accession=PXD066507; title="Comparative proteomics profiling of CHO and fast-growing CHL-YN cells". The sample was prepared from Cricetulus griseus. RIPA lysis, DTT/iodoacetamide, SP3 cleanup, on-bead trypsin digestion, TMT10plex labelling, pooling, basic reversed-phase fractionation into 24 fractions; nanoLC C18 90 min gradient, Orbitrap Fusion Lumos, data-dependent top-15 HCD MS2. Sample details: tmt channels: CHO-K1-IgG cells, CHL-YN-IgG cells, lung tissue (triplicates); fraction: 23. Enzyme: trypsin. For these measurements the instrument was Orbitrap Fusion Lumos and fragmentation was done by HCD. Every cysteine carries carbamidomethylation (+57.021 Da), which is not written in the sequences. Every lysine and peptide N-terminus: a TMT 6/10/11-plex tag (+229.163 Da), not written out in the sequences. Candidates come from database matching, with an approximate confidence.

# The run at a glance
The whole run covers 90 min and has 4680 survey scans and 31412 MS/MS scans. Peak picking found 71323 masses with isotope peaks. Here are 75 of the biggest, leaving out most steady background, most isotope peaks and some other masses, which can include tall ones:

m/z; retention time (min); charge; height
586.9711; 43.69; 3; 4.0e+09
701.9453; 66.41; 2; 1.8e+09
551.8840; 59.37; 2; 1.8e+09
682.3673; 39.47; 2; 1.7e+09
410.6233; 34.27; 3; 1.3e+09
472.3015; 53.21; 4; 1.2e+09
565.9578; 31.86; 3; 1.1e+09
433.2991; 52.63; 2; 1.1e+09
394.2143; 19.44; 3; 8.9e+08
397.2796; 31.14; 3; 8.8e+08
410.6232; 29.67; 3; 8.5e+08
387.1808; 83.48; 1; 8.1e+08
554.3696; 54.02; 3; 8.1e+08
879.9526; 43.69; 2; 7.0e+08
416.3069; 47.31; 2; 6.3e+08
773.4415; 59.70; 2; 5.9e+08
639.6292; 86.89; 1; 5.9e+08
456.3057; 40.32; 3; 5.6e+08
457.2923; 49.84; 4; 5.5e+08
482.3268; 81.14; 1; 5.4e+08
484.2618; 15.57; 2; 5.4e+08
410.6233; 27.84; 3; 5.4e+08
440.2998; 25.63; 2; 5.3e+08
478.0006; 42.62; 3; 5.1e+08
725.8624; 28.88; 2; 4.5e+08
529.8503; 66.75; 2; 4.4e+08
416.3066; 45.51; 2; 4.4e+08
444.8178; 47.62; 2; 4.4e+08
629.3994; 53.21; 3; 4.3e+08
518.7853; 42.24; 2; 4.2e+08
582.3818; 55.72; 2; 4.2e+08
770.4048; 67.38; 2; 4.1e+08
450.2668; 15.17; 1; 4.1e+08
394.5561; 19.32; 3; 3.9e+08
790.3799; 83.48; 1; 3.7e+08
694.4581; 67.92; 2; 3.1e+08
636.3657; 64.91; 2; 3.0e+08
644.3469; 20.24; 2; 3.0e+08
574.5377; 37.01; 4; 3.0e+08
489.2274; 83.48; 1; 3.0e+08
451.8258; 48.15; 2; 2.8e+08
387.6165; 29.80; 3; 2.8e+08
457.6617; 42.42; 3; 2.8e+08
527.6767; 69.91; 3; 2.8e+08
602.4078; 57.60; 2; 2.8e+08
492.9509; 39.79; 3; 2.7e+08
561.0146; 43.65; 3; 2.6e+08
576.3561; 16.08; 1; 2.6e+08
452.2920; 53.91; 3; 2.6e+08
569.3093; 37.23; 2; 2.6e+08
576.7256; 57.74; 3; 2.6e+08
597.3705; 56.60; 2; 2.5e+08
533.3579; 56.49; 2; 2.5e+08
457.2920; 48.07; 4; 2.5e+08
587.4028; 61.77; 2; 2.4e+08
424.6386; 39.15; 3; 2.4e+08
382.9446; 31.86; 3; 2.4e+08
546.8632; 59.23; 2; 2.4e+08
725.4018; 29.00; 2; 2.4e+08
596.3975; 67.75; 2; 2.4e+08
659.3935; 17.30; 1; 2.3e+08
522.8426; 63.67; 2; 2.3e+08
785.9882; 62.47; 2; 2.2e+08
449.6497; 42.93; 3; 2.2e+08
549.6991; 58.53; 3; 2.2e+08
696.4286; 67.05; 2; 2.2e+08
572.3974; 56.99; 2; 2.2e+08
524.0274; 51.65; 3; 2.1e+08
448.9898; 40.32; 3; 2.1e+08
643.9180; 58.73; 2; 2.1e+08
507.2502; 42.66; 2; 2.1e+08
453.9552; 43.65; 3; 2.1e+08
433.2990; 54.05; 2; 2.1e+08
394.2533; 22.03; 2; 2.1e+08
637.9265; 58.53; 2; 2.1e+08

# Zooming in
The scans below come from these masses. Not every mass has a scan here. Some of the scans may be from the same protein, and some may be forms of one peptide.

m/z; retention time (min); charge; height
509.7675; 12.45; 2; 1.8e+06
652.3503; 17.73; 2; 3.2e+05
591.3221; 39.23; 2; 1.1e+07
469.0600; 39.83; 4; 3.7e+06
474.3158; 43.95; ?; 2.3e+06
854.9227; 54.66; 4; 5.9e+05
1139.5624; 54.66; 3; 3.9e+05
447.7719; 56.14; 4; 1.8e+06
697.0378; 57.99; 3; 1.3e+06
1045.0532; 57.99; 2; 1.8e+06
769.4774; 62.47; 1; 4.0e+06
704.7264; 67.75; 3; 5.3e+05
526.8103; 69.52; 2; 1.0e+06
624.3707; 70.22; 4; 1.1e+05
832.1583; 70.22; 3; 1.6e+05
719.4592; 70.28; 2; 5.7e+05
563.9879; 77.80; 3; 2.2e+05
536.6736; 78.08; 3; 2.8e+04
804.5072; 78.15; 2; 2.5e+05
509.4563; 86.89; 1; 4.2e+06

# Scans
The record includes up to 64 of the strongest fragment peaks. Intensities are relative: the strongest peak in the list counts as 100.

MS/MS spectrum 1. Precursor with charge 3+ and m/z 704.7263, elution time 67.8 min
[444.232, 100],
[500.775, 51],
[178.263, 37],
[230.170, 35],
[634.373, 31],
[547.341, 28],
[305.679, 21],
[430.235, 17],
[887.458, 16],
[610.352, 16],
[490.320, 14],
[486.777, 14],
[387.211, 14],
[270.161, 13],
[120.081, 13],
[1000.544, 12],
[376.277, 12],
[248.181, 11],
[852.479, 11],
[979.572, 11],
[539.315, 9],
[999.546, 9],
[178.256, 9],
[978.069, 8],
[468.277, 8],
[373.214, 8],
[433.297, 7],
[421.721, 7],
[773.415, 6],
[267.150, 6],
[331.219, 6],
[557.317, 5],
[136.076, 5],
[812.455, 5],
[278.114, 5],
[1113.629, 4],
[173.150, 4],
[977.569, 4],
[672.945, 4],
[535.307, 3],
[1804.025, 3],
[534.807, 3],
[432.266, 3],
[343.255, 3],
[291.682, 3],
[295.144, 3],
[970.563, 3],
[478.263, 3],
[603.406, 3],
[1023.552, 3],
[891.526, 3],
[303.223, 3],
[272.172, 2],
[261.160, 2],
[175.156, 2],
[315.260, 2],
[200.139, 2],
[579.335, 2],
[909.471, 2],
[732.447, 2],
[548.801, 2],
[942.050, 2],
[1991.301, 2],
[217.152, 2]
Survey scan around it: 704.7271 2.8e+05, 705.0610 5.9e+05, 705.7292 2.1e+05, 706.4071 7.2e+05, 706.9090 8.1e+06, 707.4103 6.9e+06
Assignment: THAAYNLLFFASGGGK [almost certain, 99%]
Assignments: imm(F) at 120.081, imm(Y) at 136.076, y(2)++ at 217.152, cleaved tag at 230.170, internal-LF at 261.160, internal-FF-CO at 267.150, b(3)++ at 270.161, internal-YN at 278.114, internal-FF at 295.144, a(1) at 303.223, b(4)++ at 305.679, b(1) at 331.219, y(1) at 376.277, b(5)++ at 387.211, y(2) at 433.297, b(6)++ at 444.232, b(2) at 468.277, y(3) at 490.320, b(7)++ at 500.775, b(3) at 539.315, y(4) at 547.341, b(8)-NH3++ at 548.801, b(8)++ at 557.317, b(4) at 610.352, y(5) at 634.373, b(5) at 773.415, y(7) at 852.479, b(6) at 887.458, y(8) at 999.546, b(7) at 1000.544, b(8) at 1113.629

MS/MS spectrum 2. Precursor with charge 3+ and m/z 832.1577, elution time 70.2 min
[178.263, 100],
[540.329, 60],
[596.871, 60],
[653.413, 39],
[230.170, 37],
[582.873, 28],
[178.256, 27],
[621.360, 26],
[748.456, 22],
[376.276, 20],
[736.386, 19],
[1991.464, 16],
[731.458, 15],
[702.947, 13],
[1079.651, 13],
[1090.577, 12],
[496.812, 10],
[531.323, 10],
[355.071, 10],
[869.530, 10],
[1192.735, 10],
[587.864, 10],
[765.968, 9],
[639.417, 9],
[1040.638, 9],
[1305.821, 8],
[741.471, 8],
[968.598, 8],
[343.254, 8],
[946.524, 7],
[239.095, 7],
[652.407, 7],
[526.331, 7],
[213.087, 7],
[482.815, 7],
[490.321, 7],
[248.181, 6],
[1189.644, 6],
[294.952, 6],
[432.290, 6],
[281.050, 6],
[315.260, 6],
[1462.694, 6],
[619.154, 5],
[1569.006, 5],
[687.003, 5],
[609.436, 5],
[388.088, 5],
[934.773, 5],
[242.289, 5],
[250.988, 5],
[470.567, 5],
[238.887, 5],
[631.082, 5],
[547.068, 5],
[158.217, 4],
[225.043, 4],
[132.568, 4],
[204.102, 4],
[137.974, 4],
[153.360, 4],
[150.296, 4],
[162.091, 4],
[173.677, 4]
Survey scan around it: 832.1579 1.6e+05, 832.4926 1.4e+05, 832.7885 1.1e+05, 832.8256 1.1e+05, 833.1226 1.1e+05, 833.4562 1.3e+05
Assignment: KLYESLLVGSLPDMNK [almost certain, 99%]
Assignments: internal-PD at 213.087, cleaved tag at 230.170, y(1) at 376.276, b(3)++ at 432.290, y(2) at 490.321, b(4)++ at 496.812, b(5)-H2O++ at 531.323, b(5)++ at 540.329, b(6)-H2O++ at 587.864, b(6)++ at 596.871, y(3) at 621.360, b(7)++ at 653.413, b(8)++ at 702.947, b(9)++ at 731.458, y(4) at 736.386, b(10)-H2O++ at 765.968, y(6) at 946.524, b(5) at 1079.651, y(8) at 1090.577, y(9) at 1189.644, b(6) at 1192.735, b(7) at 1305.821

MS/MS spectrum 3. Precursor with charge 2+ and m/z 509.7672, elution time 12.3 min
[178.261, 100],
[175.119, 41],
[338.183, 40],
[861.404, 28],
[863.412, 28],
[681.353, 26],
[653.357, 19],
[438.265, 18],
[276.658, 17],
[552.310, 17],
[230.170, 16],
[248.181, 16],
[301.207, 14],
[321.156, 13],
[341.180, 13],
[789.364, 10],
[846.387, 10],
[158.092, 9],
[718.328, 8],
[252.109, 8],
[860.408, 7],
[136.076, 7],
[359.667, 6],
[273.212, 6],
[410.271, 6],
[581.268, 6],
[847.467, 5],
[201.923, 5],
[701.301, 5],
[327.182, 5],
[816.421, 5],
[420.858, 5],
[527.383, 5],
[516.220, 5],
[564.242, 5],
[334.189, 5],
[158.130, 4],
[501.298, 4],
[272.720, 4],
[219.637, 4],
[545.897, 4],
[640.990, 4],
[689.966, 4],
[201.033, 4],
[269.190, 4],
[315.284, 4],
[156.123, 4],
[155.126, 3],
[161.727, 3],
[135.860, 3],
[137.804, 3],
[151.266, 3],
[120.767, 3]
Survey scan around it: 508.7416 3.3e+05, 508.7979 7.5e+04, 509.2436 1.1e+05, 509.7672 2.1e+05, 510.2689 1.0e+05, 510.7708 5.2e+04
Assignment: no peptide assigned

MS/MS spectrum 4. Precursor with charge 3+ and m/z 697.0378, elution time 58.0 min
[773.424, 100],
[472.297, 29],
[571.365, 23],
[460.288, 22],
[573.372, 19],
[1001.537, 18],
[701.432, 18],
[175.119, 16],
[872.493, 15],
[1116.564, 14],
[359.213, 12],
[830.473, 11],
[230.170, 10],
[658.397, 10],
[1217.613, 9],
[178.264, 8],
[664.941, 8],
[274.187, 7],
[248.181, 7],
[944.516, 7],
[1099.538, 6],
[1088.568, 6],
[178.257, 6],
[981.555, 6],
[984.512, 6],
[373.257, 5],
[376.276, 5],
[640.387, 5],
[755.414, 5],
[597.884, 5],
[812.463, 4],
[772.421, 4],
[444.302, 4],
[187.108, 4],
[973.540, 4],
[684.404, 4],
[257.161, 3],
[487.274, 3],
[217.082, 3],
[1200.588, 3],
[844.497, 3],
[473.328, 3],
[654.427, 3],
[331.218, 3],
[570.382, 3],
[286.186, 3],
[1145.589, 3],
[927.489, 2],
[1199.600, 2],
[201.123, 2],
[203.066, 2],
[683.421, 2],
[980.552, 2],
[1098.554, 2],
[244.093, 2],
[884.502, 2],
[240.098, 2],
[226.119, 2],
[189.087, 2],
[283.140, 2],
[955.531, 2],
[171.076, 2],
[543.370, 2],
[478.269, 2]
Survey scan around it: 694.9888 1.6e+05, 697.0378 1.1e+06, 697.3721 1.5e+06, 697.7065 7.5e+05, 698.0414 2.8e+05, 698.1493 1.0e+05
Assignment: EIVSDVTDGNEQLSVVR [almost certain, 99%]
Assignments: y(1) at 175.119, internal-VS at 187.108, internal-TD-CO at 189.087, internal-VT at 201.123, internal-SD at 203.066, internal-TD at 217.082, cleaved tag at 230.170, internal-NE at 244.093, y(2)-NH3 at 257.161, y(2) at 274.187, a(1) at 331.218, b(1) at 359.213, y(3) at 373.257, a(2) at 444.302, y(4) at 460.288, b(2) at 472.297, a(3) at 543.370, b(3) at 571.365, y(5) at 573.372, b(4)-H2O at 640.387, b(4) at 658.397, y(6)-H2O at 683.421, y(6)-NH3 at 684.404, y(6) at 701.432, b(5)-H2O at 755.414, b(5) at 773.424, y(7)-H2O at 812.463, y(7) at 830.473, a(6) at 844.497, b(6) at 872.493, y(8)-NH3 at 927.489, y(8) at 944.516, b(7)-H2O at 955.531, b(7) at 973.540, y(9)-NH3 at 984.512, y(9) at 1001.537, b(8) at 1088.568, y(10)-H2O at 1098.554, y(10)-NH3 at 1099.538, y(10) at 1116.564, b(9) at 1145.589, y(11)-H2O at 1199.600, y(11)-NH3 at 1200.588, y(11) at 1217.613

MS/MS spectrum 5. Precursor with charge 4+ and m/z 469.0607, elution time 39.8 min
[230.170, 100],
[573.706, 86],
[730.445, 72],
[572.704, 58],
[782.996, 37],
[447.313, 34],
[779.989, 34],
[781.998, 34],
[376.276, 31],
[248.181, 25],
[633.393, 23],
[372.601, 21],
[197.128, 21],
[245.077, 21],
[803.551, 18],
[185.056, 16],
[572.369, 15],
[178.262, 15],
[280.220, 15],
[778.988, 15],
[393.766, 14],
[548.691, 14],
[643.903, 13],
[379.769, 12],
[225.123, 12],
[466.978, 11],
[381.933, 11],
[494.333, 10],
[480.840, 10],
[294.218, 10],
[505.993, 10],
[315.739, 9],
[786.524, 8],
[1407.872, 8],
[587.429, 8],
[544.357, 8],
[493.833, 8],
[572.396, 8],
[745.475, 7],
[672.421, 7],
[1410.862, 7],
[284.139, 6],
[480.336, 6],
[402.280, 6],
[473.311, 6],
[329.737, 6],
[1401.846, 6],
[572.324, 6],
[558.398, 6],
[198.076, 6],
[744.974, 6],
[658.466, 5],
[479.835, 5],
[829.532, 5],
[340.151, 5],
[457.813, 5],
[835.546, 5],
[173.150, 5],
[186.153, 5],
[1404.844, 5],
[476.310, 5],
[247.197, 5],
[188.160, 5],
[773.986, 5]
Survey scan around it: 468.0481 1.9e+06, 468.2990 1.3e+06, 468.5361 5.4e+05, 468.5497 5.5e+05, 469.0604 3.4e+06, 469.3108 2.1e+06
Assignment: KAQKPWAK [almost certain, 99%]
Assignments: cleaved tag at 230.170, b(1)++ at 294.218, b(2)++ at 329.737, y(1) at 376.276, b(4)+++ at 381.933, b(3)++ at 393.766, y(2) at 447.313, b(6)+++ at 476.310, y(5)++ at 544.357, b(4)++ at 572.396, b(1) at 587.429, y(3) at 633.393, y(7)++ at 643.903, b(2) at 658.466, y(4) at 730.445, b(3) at 786.524

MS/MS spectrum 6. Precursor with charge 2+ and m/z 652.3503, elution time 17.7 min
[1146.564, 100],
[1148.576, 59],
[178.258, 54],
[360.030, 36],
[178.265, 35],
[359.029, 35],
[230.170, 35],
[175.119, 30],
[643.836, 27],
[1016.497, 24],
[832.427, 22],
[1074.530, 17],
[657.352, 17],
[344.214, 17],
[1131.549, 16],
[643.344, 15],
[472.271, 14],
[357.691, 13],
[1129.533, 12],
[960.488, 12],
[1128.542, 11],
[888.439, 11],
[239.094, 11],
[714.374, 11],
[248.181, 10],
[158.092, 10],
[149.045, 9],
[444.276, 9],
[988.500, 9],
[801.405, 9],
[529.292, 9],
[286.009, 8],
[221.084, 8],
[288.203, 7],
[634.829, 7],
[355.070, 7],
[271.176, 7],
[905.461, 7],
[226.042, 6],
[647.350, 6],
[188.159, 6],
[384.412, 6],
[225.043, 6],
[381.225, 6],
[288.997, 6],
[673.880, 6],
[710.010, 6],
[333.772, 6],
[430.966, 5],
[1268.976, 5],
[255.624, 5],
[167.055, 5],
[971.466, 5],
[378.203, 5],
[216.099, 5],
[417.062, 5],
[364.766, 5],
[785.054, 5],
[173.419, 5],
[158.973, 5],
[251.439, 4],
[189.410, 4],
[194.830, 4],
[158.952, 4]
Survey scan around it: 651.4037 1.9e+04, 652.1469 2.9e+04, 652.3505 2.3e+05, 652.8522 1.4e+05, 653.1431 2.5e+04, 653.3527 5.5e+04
Assignment: NQGQGSSQLR [almost certain, 99%]
Assignments: y(1)-NH3 at 158.092, y(1) at 175.119, cleaved tag at 230.170, y(2)-NH3 at 271.176, y(2) at 288.203, b(1) at 344.214, a(2) at 444.276, b(2) at 472.271, b(3) at 529.292, parent-H2O++ at 643.344, parent-NH3++ at 643.836, y(6) at 647.350, b(4) at 657.352, b(5) at 714.374, b(6) at 801.405, y(8) at 832.427, b(7) at 888.439, y(9) at 960.488, a(8) at 988.500, b(8) at 1016.497

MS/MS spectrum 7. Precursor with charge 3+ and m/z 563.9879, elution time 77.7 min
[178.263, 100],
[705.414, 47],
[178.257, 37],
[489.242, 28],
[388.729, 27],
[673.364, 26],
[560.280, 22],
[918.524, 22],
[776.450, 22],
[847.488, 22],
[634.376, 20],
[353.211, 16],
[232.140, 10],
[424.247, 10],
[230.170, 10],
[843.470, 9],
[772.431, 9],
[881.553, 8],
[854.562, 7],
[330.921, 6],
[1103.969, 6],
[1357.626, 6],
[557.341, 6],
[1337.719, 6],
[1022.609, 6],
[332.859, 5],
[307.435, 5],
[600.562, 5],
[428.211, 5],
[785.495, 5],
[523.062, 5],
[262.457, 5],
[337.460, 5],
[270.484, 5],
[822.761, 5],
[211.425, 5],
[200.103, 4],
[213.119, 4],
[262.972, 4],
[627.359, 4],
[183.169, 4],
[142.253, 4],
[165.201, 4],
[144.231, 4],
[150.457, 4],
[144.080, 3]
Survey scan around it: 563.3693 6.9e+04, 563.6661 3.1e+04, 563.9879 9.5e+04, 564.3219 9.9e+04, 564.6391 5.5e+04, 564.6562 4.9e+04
Assignment: GLYAAAAAVLAGAEGR [almost certain, 99%]
Assignments: internal-AGA at 200.103, cleaved tag at 230.170, y(2) at 232.140, y(5) at 489.242, y(6) at 560.280, b(4) at 634.376, y(7) at 673.364, b(5) at 705.414, y(8) at 772.431, b(6) at 776.450, y(9) at 843.470, b(7) at 847.488, b(8) at 918.524

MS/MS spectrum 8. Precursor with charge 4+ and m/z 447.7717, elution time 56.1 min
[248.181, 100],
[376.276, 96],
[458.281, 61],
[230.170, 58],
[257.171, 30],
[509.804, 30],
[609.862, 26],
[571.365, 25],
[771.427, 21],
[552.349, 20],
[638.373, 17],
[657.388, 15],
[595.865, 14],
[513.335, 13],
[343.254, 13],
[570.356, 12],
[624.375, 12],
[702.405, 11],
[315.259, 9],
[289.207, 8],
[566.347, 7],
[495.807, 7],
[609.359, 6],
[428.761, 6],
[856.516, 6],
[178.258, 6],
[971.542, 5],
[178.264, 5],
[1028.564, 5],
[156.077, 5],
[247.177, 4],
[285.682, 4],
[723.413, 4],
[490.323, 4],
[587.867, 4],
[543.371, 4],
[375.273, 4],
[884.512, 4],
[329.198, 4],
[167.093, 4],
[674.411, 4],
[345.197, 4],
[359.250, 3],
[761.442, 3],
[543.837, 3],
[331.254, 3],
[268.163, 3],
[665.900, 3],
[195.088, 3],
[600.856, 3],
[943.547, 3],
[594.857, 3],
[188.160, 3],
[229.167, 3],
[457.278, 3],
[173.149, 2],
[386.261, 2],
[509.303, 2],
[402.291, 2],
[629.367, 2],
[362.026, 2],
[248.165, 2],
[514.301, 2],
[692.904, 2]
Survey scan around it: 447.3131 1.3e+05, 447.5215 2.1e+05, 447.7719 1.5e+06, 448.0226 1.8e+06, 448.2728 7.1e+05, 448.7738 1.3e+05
Assignment: LDSMKELHK [about even, 45%]
Assignments: cleaved tag at 230.170, y(2)++ at 257.171, a(1) at 315.259, b(1) at 343.254, y(1)-NH3 at 359.250, y(1) at 376.276, b(2) at 458.281, y(2) at 513.335, b(7)-H2O++ at 629.367, b(7)++ at 638.373, y(7)-NH3++ at 657.388, y(7)++ at 665.900, y(8)++ at 723.413

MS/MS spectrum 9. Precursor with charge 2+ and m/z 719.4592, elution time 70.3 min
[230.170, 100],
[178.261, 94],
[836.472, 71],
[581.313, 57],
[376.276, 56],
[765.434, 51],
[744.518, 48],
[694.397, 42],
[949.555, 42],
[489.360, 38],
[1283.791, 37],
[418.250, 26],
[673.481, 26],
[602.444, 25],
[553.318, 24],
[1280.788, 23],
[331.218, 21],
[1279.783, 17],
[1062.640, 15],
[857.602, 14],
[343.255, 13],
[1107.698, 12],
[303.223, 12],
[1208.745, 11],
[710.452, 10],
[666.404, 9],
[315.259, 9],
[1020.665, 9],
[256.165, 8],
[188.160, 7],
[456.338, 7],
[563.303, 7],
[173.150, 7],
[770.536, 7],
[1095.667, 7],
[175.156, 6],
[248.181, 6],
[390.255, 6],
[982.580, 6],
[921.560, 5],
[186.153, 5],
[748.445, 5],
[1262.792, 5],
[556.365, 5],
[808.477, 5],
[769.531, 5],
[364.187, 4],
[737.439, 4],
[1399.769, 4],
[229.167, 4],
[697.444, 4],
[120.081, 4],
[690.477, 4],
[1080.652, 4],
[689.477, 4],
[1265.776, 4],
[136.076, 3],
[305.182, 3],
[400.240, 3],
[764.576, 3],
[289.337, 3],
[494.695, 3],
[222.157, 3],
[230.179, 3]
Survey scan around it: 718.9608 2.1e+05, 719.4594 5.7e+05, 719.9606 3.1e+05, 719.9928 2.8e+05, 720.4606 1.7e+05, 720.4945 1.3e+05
Assignment: TSYIAALLK [almost certain, 99%]
Assignments: imm(Y) at 136.076, cleaved tag at 230.170, internal-IAA at 256.165, a(1) at 303.223, b(1) at 331.218, internal-SYI at 364.187, y(1) at 376.276, a(2) at 390.255, b(2)-H2O at 400.240, b(2) at 418.250, y(2) at 489.360, a(3) at 553.318, b(3)-H2O at 563.303, b(3) at 581.313, y(3) at 602.444, a(4) at 666.404, y(4) at 673.481, b(4) at 694.397, parent-H2O++ at 710.452, a(5) at 737.439, y(5) at 744.518, b(5) at 765.434, a(6) at 808.477, b(6) at 836.472, y(6) at 857.602, a(7) at 921.560, b(7) at 949.555, y(7) at 1020.665, b(8) at 1062.640, y(8) at 1107.698

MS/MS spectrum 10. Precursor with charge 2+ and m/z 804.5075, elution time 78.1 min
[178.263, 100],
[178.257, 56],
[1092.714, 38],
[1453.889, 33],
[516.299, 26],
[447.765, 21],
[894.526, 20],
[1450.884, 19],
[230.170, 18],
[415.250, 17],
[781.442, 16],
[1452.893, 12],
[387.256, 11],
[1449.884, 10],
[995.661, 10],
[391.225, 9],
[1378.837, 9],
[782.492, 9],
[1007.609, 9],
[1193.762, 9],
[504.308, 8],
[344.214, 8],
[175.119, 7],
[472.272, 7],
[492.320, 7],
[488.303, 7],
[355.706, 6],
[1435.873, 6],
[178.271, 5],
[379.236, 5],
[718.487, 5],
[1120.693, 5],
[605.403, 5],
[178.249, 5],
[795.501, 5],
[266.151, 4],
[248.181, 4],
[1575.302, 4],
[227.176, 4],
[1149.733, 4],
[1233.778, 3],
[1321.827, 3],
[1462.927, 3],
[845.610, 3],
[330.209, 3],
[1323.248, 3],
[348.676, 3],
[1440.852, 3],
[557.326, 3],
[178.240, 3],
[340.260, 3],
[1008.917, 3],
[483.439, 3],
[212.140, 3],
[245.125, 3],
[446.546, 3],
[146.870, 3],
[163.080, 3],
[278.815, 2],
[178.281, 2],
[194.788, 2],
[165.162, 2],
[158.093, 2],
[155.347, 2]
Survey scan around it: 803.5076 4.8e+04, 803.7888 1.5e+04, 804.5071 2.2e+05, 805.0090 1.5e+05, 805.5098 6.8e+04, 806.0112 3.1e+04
Assignment: GGATPPALLLLLSR [almost certain, 99%]
Assignments: y(1)-NH3 at 158.093, y(1) at 175.119, cleaved tag at 230.170, y(2)-NH3 at 245.125, internal-PPA at 266.151, internal-LLL at 340.260, b(2) at 344.214, internal-PPAL at 379.236, a(3) at 387.256, b(3) at 415.250, a(4) at 488.303, internal-PPALL at 492.320, b(4) at 516.299, internal-PPALLL at 605.403, b(7) at 781.442, parent-H2O++ at 795.501, b(8) at 894.526, y(9) at 995.661, b(9) at 1007.609, y(10) at 1092.714, b(10) at 1120.693, y(11) at 1193.762, b(11) at 1233.778, y(13) at 1321.827

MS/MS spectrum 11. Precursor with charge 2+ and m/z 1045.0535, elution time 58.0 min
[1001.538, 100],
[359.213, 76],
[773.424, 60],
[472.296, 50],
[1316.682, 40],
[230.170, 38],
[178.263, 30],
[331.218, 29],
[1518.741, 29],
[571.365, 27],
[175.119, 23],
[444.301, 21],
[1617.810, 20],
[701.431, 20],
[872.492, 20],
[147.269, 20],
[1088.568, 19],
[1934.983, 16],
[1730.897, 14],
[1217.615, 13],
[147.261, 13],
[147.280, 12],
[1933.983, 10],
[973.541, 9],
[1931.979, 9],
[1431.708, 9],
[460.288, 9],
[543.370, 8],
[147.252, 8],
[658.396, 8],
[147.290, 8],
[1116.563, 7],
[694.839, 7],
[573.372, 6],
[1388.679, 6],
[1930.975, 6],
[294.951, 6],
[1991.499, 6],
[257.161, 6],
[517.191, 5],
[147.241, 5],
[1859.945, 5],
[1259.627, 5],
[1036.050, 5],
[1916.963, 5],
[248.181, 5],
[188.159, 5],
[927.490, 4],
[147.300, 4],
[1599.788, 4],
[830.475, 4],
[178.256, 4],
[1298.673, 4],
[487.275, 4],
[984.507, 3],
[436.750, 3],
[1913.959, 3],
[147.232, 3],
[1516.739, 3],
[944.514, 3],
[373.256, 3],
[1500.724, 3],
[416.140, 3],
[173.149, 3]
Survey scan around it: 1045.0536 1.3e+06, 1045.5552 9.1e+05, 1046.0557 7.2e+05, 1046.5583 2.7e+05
The same neutral mass as scan 4, in a different charge state and at about the same time. Shared peaks include scan 4's y(4), y(5), y(6), y(7), y(8), y(9), y(10) and y(11).
Assignment: EIVSDVTDGNEQLSVVR [almost certain, 99%]
Assignments: y(1) at 175.119, cleaved tag at 230.170, y(2)-NH3 at 257.161, a(1) at 331.218, b(1) at 359.213, y(3) at 373.256, internal-DGNE at 416.140, a(2) at 444.301, y(4) at 460.288, b(2) at 472.296, a(3) at 543.370, b(3) at 571.365, y(5) at 573.372, b(4) at 658.396, y(6) at 701.431, b(5) at 773.424, y(7) at 830.475, b(6) at 872.492, y(8)-NH3 at 927.490, y(8) at 944.514, b(7) at 973.541, y(9)-NH3 at 984.507, y(9) at 1001.538, parent-H2O++ at 1036.050, b(8) at 1088.568, y(10) at 1116.563, y(11) at 1217.615, b(10) at 1259.627, y(12)-H2O at 1298.673, y(12) at 1316.682, b(11) at 1388.679, y(13) at 1431.708, y(14)-H2O at 1500.724, b(12) at 1516.739, y(14) at 1518.741, y(15)-H2O at 1599.788, y(15) at 1617.810, y(16) at 1730.897

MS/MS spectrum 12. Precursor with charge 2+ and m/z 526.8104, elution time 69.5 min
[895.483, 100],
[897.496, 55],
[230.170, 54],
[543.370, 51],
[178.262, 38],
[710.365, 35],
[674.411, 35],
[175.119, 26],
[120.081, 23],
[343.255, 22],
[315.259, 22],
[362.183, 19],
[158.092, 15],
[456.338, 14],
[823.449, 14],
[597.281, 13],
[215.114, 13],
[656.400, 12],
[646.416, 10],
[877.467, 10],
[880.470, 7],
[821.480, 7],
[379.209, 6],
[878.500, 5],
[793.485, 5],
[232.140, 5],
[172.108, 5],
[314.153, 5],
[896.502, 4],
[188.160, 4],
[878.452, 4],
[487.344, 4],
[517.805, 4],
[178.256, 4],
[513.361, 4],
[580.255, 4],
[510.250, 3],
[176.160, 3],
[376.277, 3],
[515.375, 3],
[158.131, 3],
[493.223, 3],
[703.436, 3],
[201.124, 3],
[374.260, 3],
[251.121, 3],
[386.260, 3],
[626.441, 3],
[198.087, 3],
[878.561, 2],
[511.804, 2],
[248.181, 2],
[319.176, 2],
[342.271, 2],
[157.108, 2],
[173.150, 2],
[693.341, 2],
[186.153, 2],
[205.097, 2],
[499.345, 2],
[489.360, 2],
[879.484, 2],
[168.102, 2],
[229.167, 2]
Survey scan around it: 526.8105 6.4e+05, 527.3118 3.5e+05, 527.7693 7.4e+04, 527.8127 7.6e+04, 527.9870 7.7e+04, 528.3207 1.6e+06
Assignment: ILSMFGR [almost certain, 99%]
Assignments: imm(F) at 120.081, y(1)-H2O at 157.108, y(1)-NH3 at 158.092, y(1) at 175.119, internal-LS at 201.124, internal-FG at 205.097, y(2)-NH3 at 215.114, cleaved tag at 230.170, y(2) at 232.140, a(1) at 315.259, b(1) at 343.255, y(3)-NH3 at 362.183, y(3) at 379.209, b(2) at 456.338, y(4)-NH3 at 493.223, y(4) at 510.250, a(3) at 515.375, parent-H2O++ at 517.805, b(3) at 543.370, y(5)-NH3 at 580.255, y(5) at 597.281, a(4) at 646.416, b(4)-H2O at 656.400, b(4) at 674.411, y(6)-NH3 at 693.341, y(6) at 710.365, a(5) at 793.485, b(5) at 821.480, b(6) at 878.500

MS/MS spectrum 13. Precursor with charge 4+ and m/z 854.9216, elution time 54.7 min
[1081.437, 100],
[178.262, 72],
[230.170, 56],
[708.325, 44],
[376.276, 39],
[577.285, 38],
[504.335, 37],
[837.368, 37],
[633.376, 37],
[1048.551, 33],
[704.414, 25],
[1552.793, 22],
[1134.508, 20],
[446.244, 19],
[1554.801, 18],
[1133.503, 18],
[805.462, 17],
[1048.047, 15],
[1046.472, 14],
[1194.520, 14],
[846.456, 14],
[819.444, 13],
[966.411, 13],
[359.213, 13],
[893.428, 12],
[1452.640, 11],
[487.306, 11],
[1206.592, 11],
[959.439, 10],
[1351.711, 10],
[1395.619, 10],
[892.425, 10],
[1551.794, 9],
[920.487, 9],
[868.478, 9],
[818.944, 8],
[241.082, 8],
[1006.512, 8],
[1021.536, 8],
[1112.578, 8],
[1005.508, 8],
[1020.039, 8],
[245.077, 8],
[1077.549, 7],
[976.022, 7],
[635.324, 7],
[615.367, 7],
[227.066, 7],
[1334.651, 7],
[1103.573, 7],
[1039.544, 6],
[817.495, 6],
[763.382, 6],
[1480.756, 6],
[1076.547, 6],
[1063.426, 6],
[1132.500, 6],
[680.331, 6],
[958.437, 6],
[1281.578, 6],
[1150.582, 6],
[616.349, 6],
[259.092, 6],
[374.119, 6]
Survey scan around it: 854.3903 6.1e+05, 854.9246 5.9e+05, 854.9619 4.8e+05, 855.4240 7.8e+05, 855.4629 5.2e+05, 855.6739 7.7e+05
Assignment: SEMMEEDLQGSSQVKEETDTAEQK [almost certain, 99%]
Assignments: internal-ED-H2O at 227.066, cleaved tag at 230.170, internal-EE-H2O at 241.082, internal-ED at 245.077, internal-EE at 259.092, internal-EED at 374.119, y(1) at 376.276, b(2) at 446.244, y(2)-NH3 at 487.306, y(2) at 504.335, b(3) at 577.285, y(3)-H2O at 615.367, y(3)-NH3 at 616.349, y(3) at 633.376, a(4) at 680.331, y(4) at 704.414, b(4) at 708.325, y(5) at 805.462, y(10)++ at 818.944, y(10)++ 13C at 819.444, b(5) at 837.368, y(11)++ at 868.478, y(6) at 920.487, b(6) at 966.411, y(13)++ at 976.022, y(7) at 1021.536, y(15)-NH3++ at 1039.544, y(15)++ at 1048.047, y(15)++ 13C at 1048.551, b(7)-H2O at 1063.426, b(7) at 1081.437, y(16)-NH3++ at 1103.573, y(8) at 1150.582, b(8) at 1194.520

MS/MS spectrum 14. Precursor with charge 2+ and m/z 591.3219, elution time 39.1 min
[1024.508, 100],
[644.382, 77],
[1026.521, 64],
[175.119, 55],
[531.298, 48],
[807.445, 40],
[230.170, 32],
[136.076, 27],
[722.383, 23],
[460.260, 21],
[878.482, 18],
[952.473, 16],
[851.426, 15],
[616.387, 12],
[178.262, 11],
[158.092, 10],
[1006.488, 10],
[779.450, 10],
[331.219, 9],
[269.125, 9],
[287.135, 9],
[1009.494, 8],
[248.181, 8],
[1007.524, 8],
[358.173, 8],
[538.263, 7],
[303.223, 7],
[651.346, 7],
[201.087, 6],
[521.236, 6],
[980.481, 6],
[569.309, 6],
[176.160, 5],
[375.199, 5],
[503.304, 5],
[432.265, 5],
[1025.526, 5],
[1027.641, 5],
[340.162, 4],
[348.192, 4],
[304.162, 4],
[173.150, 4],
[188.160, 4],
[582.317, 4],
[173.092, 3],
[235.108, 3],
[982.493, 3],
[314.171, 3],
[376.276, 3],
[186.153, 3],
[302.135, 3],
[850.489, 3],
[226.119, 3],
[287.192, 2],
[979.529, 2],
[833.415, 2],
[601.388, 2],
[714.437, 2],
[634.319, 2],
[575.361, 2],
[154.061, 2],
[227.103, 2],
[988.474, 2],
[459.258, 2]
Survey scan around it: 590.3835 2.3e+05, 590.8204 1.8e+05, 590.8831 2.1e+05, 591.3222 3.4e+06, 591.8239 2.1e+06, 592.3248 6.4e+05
Assignment: TEALYAER [almost certain, 99%]
Assignments: imm(Y) at 136.076, y(1)-NH3 at 158.092, internal-EA-CO at 173.092, y(1) at 175.119, internal-EA at 201.087, cleaved tag at 230.170, internal-YA at 235.108, y(2)-NH3 at 287.135, a(1) at 303.223, y(2) at 304.162, internal-EAL at 314.171, b(1) at 331.219, internal-ALY at 348.192, y(3)-NH3 at 358.173, y(3) at 375.199, a(2) at 432.265, b(2) at 460.260, a(3) at 503.304, y(4)-NH3 at 521.236, b(3) at 531.298, y(4) at 538.263, parent-H2O++ at 582.317, a(4) at 616.387, y(5)-NH3 at 634.319, b(4) at 644.382, y(5) at 651.346, y(6) at 722.383, a(5) at 779.450, b(5) at 807.445, y(7)-H2O at 833.415, a(6) at 850.489, y(7) at 851.426, b(6) at 878.482, a(7) at 979.529, b(7) at 1007.524

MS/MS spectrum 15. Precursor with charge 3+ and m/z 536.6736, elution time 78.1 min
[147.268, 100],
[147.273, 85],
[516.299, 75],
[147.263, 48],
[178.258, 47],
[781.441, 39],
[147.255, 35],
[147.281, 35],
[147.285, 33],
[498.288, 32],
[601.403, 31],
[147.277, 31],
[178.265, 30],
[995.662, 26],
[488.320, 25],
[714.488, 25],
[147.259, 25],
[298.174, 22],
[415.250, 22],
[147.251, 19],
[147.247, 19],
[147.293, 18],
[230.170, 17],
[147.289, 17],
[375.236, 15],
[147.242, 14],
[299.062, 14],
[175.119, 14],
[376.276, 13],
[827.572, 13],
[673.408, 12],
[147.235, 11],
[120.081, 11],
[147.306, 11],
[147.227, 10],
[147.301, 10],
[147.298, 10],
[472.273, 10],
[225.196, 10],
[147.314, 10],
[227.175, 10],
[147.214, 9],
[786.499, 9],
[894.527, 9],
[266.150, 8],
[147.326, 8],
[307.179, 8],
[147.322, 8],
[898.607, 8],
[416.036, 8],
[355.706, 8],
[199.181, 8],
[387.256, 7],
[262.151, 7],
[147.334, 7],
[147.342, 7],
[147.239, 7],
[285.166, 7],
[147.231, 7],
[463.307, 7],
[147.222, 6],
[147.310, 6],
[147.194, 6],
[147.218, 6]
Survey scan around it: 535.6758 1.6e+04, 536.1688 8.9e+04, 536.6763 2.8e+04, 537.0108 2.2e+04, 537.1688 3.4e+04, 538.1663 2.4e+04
Same neutral mass as scan 10, at another charge and at about the same time. Shared peaks include that scan's b(3), b(4), b(7), b(8), y(1) and y(9).
Assignment: GGATPPALLLLLSR [almost certain, 99%]
Assignments: y(1) at 175.119, cleaved tag at 230.170, y(2) at 262.151, internal-PPA at 266.150, y(3) at 375.236, a(3) at 387.256, b(3) at 415.250, y(4) at 488.320, b(4)-H2O at 498.288, b(4) at 516.299, y(5) at 601.403, y(6) at 714.488, b(7) at 781.441, y(7) at 827.572, b(8) at 894.527, y(8) at 898.607, y(9) at 995.662

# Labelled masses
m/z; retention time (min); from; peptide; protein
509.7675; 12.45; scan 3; unknown; -
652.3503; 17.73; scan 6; NQGQGSSQLR; Gimap4
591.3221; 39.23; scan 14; TEALYAER; Gimap4
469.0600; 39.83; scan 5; KAQKPWAK; Pacsin2
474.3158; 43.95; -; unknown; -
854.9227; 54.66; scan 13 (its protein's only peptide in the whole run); SEMMEEDLQGSSQVKEETDTAEQK; histone acetyltransferase (A0A9J7GBH3) (rests on one peptide)
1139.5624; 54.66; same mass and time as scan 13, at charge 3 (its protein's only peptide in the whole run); SEMMEEDLQGSSQVKEETDTAEQK; histone acetyltransferase (A0A9J7GBH3) (rests on one peptide)
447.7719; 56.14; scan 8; LDSMKELHK (only a guess); Paxbp1, if the peptide is right
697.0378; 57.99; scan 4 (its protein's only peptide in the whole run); EIVSDVTDGNEQLSVVR; Eml3 (rests on one peptide)
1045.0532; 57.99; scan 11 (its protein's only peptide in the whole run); EIVSDVTDGNEQLSVVR; Eml3 (rests on one peptide)
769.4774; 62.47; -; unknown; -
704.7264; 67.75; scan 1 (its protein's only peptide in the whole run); THAAYNLLFFASGGGK; BOS complex subunit NCLN (G3HSJ1) (rests on one peptide)
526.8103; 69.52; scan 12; ILSMFGR; Gimap4
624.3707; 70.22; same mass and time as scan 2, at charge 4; KLYESLLVGSLPDMNK; Gys1
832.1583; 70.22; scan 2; KLYESLLVGSLPDMNK; Gys1
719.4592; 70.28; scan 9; TSYIAALLK; Nsun5
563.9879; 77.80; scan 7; GLYAAAAAVLAGAEGR; Nsun5
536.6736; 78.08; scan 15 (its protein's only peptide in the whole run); GGATPPALLLLLSR; Vps51 (rests on one peptide)
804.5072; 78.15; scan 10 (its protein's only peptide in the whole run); GGATPPALLLLLSR; Vps51 (rests on one peptide)
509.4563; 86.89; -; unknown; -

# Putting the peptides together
- Scans 6, 12 and 14: 3 peptides of GTPase IMAP family member 4 (Gimap4, A0A8C2MJI4). These scans cover residues 23-32, 137-143 and 285-292 of its 328 residues.
- Scans 7 and 9: 2 peptides of 28S rRNA (cytosine-C(5))-methyltransferase (Nsun5, A0A8C2LKC7). These scans cover residues 2-17 and 241-249 of its 465 residues.